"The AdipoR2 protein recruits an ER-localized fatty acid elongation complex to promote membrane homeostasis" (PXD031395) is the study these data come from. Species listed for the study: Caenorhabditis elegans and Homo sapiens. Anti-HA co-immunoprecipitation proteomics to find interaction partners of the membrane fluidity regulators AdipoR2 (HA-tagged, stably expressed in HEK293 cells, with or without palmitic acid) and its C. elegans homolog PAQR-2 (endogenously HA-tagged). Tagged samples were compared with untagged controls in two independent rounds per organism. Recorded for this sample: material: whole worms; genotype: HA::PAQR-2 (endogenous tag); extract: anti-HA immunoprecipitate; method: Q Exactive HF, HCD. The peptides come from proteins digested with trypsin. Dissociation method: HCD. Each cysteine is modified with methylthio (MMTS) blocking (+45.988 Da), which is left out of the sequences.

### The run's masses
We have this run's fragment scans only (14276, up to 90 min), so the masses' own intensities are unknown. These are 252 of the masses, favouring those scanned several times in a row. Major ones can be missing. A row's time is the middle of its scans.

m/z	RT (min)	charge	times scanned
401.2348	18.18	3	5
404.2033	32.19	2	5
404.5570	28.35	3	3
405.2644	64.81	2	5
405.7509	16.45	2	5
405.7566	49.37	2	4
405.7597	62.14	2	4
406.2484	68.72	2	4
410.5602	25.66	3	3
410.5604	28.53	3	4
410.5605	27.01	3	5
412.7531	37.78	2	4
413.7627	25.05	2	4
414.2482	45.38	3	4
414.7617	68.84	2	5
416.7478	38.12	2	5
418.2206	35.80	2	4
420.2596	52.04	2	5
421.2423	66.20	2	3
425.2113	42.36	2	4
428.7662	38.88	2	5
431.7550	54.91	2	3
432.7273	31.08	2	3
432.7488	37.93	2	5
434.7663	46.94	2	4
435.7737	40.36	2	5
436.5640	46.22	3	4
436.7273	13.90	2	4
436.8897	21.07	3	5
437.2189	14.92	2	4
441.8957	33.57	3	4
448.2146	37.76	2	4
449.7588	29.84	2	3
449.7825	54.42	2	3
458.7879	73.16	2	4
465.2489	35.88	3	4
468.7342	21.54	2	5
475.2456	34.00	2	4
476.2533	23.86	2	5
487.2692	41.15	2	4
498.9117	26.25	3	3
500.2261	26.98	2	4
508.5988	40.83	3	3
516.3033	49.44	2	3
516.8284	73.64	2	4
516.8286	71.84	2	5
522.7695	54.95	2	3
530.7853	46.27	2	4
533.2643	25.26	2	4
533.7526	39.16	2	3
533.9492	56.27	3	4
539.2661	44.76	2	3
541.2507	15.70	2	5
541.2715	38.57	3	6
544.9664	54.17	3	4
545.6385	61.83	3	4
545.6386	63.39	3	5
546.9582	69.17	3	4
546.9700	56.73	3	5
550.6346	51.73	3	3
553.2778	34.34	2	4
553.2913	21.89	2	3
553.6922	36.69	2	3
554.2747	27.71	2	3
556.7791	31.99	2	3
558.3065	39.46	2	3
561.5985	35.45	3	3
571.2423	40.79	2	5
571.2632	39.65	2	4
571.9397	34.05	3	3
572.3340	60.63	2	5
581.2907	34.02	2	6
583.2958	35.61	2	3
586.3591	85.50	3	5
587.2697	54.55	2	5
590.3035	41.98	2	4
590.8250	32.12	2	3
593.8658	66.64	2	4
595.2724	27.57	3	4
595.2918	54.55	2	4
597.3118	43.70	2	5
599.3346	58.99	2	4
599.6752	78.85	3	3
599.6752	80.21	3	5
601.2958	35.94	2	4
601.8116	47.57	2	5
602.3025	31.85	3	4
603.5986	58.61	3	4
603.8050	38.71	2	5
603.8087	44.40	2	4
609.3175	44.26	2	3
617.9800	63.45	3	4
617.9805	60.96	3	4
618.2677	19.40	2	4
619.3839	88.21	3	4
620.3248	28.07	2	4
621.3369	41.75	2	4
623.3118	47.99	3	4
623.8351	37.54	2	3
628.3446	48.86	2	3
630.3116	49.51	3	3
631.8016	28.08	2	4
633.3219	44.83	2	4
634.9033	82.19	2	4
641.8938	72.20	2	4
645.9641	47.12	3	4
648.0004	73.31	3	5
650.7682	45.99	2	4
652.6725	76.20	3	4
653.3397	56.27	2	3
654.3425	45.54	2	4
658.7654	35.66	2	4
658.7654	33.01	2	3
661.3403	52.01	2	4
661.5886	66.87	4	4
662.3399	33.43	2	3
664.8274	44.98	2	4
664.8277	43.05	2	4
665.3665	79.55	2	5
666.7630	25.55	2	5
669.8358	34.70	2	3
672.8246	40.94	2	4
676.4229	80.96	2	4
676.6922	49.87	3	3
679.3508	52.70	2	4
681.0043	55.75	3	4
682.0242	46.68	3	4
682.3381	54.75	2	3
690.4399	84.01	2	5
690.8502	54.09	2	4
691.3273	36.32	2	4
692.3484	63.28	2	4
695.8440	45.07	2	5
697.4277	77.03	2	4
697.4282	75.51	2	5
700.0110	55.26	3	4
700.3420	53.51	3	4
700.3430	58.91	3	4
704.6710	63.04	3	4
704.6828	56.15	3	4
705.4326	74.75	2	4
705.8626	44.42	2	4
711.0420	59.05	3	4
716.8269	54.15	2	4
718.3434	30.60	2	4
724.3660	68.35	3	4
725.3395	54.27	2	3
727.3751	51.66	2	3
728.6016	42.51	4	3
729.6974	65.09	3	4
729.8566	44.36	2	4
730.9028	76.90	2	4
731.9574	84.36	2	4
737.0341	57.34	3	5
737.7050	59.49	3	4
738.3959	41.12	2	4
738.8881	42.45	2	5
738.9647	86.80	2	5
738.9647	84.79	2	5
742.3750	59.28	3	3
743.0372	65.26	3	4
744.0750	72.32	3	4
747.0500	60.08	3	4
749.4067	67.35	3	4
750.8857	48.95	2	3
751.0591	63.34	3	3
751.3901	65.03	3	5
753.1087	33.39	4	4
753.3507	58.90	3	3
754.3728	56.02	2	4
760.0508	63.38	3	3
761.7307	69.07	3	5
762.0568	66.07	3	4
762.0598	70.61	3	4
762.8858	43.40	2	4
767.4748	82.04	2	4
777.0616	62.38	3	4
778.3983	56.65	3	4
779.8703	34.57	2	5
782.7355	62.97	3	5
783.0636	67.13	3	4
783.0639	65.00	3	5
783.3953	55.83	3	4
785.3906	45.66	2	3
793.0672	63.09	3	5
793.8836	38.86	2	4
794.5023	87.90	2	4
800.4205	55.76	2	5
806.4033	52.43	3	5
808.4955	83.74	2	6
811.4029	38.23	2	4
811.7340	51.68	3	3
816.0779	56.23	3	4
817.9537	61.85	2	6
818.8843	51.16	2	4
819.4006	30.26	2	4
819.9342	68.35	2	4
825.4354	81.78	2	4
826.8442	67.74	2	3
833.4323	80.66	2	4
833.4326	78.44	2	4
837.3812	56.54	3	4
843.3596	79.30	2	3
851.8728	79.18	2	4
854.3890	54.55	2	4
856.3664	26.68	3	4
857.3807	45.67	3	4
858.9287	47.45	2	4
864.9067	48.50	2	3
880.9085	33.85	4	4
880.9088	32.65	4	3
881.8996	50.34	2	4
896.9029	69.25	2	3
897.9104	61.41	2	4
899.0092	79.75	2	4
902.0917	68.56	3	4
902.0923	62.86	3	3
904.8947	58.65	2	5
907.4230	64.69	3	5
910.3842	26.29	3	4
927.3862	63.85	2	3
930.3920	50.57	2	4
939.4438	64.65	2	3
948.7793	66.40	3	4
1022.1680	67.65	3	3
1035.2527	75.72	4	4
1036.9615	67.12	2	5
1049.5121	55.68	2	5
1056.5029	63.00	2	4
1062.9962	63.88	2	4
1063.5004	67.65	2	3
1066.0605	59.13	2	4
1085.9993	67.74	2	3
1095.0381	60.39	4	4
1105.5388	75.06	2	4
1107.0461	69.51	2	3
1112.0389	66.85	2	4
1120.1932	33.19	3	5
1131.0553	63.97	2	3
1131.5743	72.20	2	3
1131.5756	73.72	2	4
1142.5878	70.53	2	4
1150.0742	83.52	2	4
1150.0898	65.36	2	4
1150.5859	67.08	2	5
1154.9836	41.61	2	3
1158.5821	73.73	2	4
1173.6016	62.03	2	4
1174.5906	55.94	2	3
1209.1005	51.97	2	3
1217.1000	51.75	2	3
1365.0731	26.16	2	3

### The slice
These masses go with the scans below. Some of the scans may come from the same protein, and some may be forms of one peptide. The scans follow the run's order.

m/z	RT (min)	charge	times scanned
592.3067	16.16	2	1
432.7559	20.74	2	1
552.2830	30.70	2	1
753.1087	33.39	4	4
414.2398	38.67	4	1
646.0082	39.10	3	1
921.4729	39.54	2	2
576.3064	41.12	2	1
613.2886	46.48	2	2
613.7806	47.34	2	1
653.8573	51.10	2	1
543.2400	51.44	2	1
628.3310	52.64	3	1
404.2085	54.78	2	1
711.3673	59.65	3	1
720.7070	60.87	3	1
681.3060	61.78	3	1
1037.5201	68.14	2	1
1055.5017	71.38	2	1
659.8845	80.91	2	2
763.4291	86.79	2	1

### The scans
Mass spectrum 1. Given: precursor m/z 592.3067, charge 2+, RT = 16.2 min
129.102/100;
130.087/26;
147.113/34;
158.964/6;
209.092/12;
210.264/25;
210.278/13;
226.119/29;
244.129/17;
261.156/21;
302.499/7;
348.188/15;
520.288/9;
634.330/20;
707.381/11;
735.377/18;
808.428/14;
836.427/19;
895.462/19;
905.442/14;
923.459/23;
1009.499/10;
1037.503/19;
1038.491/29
Shortlist:
* RLSYNTTSNK - 99%
Marked peaks: y1-H2O at 129.102, y1-NH3 at 130.087, y1 at 147.113, y2-NH3 at 244.129, y2 at 261.156, y3 at 348.188, b4 at 520.288, b5 at 634.330, a6 at 707.381, b6 at 735.377, a7 at 808.428, b7 at 836.427, a8 at 895.462, b8-H2O at 905.442, b8 at 923.459, y9-H2O at 1009.499, b9 at 1037.503

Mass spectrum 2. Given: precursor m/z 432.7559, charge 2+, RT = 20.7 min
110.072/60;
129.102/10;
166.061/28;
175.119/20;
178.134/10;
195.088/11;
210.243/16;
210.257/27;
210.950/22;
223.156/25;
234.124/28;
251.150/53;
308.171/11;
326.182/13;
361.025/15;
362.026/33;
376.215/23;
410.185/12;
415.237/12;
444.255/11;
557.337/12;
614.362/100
Shortlist:
* LHGITPAR - 99%
Marked peaks: immonium H at 110.072, y1 at 175.119, internal HG at 195.088, a2 at 223.156, b2 at 251.150, b3 at 308.171, y3-NH3 at 326.182, y7^2 at 376.215, y4 at 444.255, y5 at 557.337, y6 at 614.362

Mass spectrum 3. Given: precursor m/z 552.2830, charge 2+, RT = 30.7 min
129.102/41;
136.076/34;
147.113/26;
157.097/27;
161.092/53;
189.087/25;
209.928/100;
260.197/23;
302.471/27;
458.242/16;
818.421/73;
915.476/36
Shortlist:
* TSPSNDELLK - 90%
Marked peaks: y1-H2O at 129.102, y1 at 147.113, a2 at 161.092, b2 at 189.087, y2 at 260.197, y8^2 at 458.242, y7 at 818.421, y8 at 915.476

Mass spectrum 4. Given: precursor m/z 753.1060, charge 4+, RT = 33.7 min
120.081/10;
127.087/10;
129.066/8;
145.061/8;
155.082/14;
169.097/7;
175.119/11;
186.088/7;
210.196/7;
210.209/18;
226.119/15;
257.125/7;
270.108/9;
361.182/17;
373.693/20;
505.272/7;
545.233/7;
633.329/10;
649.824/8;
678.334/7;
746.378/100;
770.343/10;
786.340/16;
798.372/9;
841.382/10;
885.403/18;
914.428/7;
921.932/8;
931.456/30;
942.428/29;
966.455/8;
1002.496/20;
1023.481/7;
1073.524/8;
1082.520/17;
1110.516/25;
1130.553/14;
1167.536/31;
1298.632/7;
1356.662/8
Shortlist: no confident match

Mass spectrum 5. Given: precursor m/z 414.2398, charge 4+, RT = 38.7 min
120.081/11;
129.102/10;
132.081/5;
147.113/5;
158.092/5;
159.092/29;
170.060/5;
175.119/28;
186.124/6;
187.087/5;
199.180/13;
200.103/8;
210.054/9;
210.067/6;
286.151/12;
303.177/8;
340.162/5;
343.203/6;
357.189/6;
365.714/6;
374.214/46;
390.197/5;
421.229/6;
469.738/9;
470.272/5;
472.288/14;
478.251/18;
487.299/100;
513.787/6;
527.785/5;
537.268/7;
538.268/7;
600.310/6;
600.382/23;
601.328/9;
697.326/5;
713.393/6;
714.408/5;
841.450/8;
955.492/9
Shortlist:
* GKREELQNVIIAQR - 99%
Marked peaks: y1-NH3 at 158.092, y1 at 175.119, b2 at 186.124, internal AQ at 200.103, y2-NH3 at 286.151, y2 at 303.177, y3-NH3 at 357.189, y3 at 374.214, b7^2 at 421.229, b8-NH3^2 at 469.738, y4-NH3 at 470.272, b8^2 at 478.251, y4 at 487.299, b9^2 at 527.785, b5 at 600.310, y5 at 600.382, b6 at 713.393, b7 at 841.450, b8 at 955.492

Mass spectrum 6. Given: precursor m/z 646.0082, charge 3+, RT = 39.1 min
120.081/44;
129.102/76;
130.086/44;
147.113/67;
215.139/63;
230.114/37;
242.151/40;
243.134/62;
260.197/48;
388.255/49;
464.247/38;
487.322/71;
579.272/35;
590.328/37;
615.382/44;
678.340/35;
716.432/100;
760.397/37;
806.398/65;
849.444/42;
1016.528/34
Shortlist:
* KSQVFSTAADGQTQVQIK - 99%
Marked peaks: immonium F at 120.081, y1-H2O at 129.102, y1-NH3 at 130.086, y1 at 147.113, internal QT at 230.114, internal QI at 242.151, y2 at 260.197, y3 at 388.255, y4 at 487.322, b5 at 590.328, y5 at 615.382, y6 at 716.432, b7-H2O at 760.397, b8 at 849.444, y9 at 1016.528

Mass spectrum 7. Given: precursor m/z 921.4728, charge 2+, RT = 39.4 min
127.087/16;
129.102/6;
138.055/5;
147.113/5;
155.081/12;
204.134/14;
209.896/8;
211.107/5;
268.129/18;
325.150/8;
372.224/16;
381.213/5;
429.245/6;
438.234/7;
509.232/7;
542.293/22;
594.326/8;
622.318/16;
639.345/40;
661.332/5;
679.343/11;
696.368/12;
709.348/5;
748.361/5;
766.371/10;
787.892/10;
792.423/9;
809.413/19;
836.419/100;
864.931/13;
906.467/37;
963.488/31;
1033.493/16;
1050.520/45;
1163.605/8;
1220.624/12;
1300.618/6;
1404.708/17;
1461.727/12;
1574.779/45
Shortlist: unidentified

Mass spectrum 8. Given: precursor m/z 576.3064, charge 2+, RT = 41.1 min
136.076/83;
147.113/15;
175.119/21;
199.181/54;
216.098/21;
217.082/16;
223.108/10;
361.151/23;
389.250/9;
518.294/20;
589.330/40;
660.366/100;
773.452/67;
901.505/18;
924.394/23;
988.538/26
Shortlist:
* YSQIAAEITR - 99%
Marked peaks: immonium Y at 136.076, y1 at 175.119, internal SQ at 216.098, a2 at 223.108, b3-H2O at 361.151, y3 at 389.250, y4 at 518.294, y5 at 589.330, y6 at 660.366, y7 at 773.452, y8 at 901.505, y9 at 988.538

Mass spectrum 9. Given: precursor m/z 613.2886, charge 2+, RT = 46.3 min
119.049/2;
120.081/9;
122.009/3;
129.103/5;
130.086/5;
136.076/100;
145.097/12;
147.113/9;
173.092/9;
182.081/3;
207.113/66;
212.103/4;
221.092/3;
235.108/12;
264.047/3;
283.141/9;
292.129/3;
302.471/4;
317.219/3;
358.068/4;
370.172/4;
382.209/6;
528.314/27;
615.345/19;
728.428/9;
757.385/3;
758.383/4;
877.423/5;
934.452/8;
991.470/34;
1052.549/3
Shortlist:
* AYGGCLSPNAVK - 99%
Marked peaks: y1-H2O at 129.103, y1-NH3 at 130.086, immonium Y at 136.076, y1 at 147.113, a2 at 207.113, internal PN at 212.103, internal YG at 221.092, b2 at 235.108, internal GGC at 264.047, internal PNA at 283.141, b3 at 292.129, y3 at 317.219, internal SPNA at 370.172, internal PNAV at 382.209, y5 at 528.314, y6 at 615.345, y7 at 728.428, y8 at 877.423, y9 at 934.452, y10 at 991.470

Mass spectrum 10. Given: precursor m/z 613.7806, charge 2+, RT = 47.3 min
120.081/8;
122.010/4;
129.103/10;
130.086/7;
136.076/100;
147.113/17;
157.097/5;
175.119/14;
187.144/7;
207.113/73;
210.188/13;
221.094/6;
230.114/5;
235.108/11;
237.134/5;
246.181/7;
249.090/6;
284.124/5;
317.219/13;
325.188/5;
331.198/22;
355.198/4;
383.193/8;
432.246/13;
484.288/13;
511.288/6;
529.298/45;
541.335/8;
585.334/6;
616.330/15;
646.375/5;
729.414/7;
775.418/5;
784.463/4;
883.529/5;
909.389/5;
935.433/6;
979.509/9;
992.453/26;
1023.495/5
Compared with scan 9, the neutral mass is about 0.98 Da heavier. The peaks in common include scan 9's b2, y1 and y3. Moved by the same mass: that scan's y5 to 529.298, y6 to 616.330, y7 to 729.414, y9 to 935.433, y10 to 992.453.
Shortlist:
* AYGGCLSPN[Deamidated]AVK - 99%
Marked peaks: y1-H2O at 129.103, y1-NH3 at 130.086, immonium Y at 136.076, y1 at 147.113, a2 at 207.113, internal YG at 221.094, b2 at 235.108, y2 at 246.181, internal PN[Deamidated]A at 284.124, y3 at 317.219, internal PN[Deamidated]AV at 383.193, y4 at 432.246, y5 at 529.298, y6 at 616.330, y7 at 729.414, y9 at 935.433, y10 at 992.453

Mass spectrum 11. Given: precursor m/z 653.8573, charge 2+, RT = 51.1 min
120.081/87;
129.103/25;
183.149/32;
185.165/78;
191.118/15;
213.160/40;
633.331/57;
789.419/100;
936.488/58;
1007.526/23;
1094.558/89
Shortlist:
* VLSAFGVSNTVGR - 90%
Marked peaks: immonium F at 120.081, a2 at 185.165, b2 at 213.160, y6 at 633.331, y8 at 789.419, y9 at 936.488, y10 at 1007.526, y11 at 1094.558

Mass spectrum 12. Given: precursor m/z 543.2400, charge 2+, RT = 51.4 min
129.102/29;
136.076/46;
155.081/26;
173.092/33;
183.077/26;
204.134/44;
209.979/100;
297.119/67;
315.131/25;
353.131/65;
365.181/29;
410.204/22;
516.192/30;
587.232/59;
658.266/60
Shortlist:
* EANLAAYCGK - 99%
Marked peaks: y1-H2O at 129.102, immonium Y at 136.076, a2 at 173.092, b2-H2O at 183.077, y2 at 204.134, b3-H2O at 297.119, b3 at 315.131, y3 at 353.131, b4-H2O at 410.204, y4 at 516.192, y5 at 587.232, y6 at 658.266

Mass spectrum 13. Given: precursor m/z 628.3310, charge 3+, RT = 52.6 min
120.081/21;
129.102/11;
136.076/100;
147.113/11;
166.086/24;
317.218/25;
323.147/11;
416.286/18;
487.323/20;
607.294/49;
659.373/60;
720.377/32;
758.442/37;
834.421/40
Shortlist:
* NAHLGNINYQVGDAVGLK - 99%
Marked peaks: y1-H2O at 129.102, immonium Y at 136.076, y1 at 147.113, y3 at 317.218, b3 at 323.147, y4 at 416.286, y5 at 487.323, b6 at 607.294, y7 at 659.373, b7 at 720.377, y8 at 758.442, b8 at 834.421

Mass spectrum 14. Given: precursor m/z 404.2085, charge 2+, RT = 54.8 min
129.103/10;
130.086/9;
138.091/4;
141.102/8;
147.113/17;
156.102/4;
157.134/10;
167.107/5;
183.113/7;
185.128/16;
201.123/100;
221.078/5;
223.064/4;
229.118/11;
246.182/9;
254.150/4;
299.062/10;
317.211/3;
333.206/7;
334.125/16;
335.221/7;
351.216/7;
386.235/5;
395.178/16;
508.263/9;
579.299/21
Shortlist:
* DLAICVK - 99%
Marked peaks: y1-H2O at 129.103, y1-NH3 at 130.086, y1 at 147.113, internal LA-CO at 157.134, internal LA at 185.128, a2 at 201.123, b2 at 229.118, y2 at 246.182, internal AIC at 334.125, y3 at 395.178, y4 at 508.263, y5 at 579.299

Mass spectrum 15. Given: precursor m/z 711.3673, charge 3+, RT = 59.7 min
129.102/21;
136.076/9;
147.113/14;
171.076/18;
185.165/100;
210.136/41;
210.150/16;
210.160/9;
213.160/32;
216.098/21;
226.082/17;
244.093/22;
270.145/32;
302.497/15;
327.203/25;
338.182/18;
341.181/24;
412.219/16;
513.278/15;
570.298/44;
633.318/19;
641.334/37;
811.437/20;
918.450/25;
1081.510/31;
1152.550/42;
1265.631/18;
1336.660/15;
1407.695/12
Shortlist:
* VINEPTAAALAYGLDKDAGDK - 99%
Marked peaks: y1-H2O at 129.102, immonium Y at 136.076, y1 at 147.113, a2 at 185.165, b2 at 213.160, internal NE-CO at 216.098, internal NE-H2O at 226.082, internal NE at 244.093, internal PTA at 270.145, b3 at 327.203, internal PTAA at 341.181, internal PTAAA at 412.219, y6 at 633.318, y9 at 918.450, y10 at 1081.510, y11 at 1152.550, y12 at 1265.631, y13 at 1336.660, y14 at 1407.695

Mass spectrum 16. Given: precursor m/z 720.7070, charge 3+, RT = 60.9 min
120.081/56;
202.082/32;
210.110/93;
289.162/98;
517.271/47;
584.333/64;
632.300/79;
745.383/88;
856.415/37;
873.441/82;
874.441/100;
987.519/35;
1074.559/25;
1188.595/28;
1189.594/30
Shortlist:
* RPYTEGLGLSNVQIDLDNR - 99%
Marked peaks: internal SN at 202.082, y2 at 289.162, y4 at 517.271, y5 at 632.300, y6 at 745.383, y7 at 873.441, b8 at 874.441, b9 at 987.519, b10 at 1074.559, b11 at 1188.595, b11 M+1 at 1189.594

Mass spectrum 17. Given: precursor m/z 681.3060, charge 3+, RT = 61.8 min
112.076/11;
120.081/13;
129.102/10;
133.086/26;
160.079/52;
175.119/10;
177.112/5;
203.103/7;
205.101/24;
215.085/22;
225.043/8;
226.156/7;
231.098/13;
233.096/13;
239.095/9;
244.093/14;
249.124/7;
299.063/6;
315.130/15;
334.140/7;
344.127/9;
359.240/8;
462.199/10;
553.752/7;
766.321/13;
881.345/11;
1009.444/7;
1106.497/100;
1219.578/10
Shortlist:
* MTEFADQLPKDECEALR - 99%
Marked peaks: immonium F at 120.081, y1 at 175.119, internal TE-CO at 203.103, a2 at 205.101, b2-H2O at 215.085, internal PK at 226.156, internal TE at 231.098, b2 at 233.096, internal DQ at 244.093, internal ADQ at 315.130, a3 at 334.140, b3-H2O at 344.127, y3 at 359.240, internal FADQ at 462.199, y9^2 at 553.752, y6 at 766.321, y7 at 881.345, y8 at 1009.444, y9 at 1106.497, y10 at 1219.578

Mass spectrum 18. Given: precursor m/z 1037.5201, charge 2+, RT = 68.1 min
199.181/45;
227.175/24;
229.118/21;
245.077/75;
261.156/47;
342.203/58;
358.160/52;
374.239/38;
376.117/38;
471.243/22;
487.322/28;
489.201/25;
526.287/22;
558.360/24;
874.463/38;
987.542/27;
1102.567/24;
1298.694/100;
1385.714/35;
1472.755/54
Shortlist:
* ILDEMSSPVDLSNDALLNK - 99%
Marked peaks: a2 at 199.181, b2 at 227.175, internal LD at 229.118, internal DE at 245.077, y2 at 261.156, b3 at 342.203, internal LDE at 358.160, y3 at 374.239, internal DEM at 376.117, b4 at 471.243, y4 at 487.322, internal LDEM at 489.201, y5 at 558.360, y8 at 874.463, y9 at 987.542, y10 at 1102.567, y12 at 1298.694, y13 at 1385.714, y14 at 1472.755

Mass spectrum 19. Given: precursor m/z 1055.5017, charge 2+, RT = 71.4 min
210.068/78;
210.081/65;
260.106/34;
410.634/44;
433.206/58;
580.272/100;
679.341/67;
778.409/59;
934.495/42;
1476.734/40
Shortlist:
* GMAM[Oxidation]NLDVDNVGVVVFGNDK - 85%
Marked peaks: b3 at 260.106, y4 at 433.206, y5 at 580.272, y6 at 679.341, y7 at 778.409, y9 at 934.495, y14 at 1476.734

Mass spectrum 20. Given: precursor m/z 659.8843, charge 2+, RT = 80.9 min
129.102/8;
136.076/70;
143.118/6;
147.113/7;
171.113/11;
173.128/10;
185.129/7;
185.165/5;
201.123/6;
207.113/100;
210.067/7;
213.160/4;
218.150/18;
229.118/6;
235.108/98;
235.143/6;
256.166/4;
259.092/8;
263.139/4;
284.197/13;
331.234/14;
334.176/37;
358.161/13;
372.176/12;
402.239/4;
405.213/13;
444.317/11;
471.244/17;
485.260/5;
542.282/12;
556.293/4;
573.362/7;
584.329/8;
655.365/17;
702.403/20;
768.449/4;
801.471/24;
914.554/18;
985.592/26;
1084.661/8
Shortlist:
* AYVALVEELIAK - 99%
Marked peaks: y1-H2O at 129.102, immonium Y at 136.076, internal VA-CO at 143.118, y1 at 147.113, internal VA at 171.113, internal AL at 185.129, internal LV-CO at 185.165, y2-NH3 at 201.123, a2 at 207.113, internal LV at 213.160, y2 at 218.150, internal VE at 229.118, b2 at 235.108, internal YV-CO at 235.143, internal EE at 259.092, internal YV at 263.139, internal VAL at 284.197, y3 at 331.234, b3 at 334.176, internal VEE at 358.161, internal EEL at 372.176, b4 at 405.213, y4 at 444.317, internal LVEE at 471.244, internal EELI at 485.260, y5 at 573.362, y6 at 702.403, y7 at 801.471, y8 at 914.554, y9 at 985.592, y10 at 1084.661

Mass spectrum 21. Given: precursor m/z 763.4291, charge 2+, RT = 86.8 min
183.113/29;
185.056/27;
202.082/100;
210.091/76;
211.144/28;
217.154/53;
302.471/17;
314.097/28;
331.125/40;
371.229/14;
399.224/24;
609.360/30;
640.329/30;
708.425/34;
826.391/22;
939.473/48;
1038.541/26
Shortlist:
* SNEPLVADLVISAVV - 99%
Marked peaks: b2-NH3 at 185.056, b2 at 202.082, internal PL at 211.144, y2 at 217.154, b3-NH3 at 314.097, b3 at 331.125, internal VISA at 371.229, internal LVAD at 399.224, internal PLVADL at 609.360, b6 at 640.329, b8 at 826.391, b9 at 939.473, b10 at 1038.541

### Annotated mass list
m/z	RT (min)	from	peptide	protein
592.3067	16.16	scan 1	RLSYNTTSNK	rpl-34
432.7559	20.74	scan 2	LHGITPAR	rpl-34
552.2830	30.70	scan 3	TSPSNDELLK	acbp-1
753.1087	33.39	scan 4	unknown	-
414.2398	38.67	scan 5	GKREELQNVIIAQR	rpl-36
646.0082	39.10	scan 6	KSQVFSTAADGQTQVQIK	hsp-6
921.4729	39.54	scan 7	unknown	-
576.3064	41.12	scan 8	YSQIAAEITR	hpo-18
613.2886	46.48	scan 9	AYGGCLSPNAVK	rpl-34
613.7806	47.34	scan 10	AYGGCLSPN[Deamidated]AVK	rpl-34
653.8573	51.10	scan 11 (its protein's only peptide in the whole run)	VLSAFGVSNTVGR	mct-6 (rests on one peptide)
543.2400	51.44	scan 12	EANLAAYCGK	dld-1
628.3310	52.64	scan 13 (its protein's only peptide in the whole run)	NAHLGNINYQVGDAVGLK	pmt-1 (rests on one peptide)
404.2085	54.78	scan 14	DLAICVK	idh-1
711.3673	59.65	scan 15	VINEPTAAALAYGLDKDAGDK	hsp-6
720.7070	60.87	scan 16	RPYTEGLGLSNVQIDLDNR	dld-1
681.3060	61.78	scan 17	MTEFADQLPKDECEALR	hsp-6
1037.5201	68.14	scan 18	ILDEMSSPVDLSNDALLNK	cct-4
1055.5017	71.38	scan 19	GMAM[Oxidation]NLDVDNVGVVVFGNDK	atp-1
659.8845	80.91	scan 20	AYVALVEELIAK	acbp-1
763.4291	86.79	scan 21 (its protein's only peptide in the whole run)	SNEPLVADLVISAVV	copg-1 (rests on one peptide)

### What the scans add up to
- Scans 1, 2, 9 and 10: 3 peptides of Large ribosomal subunit protein eL34 (rpl-34, A3QMC5, Caenorhabditis elegans). These scans cover residues 10-19, 51-58 and 75-86 of its 110 residues.
- Scans 3 and 20: 2 peptides of Acyl-CoA-binding protein homolog 1 (acbp-1, O01805, Caenorhabditis elegans). These scans cover residues 17-26 and 72-83 of its 86 residues.
- Scans 6, 15 and 17: 3 peptides of Heat shock protein hsp-6 (hsp-6, P11141, Caenorhabditis elegans). These scans cover residues 197-217, 447-464 and 575-591 of its 657 residues.
- Scans 12 and 16: 2 peptides of Dihydrolipoyl dehydrogenase, mitochondrial (dld-1, O17953, Caenorhabditis elegans). These scans cover residues 301-319 and 481-490 of its 495 residues.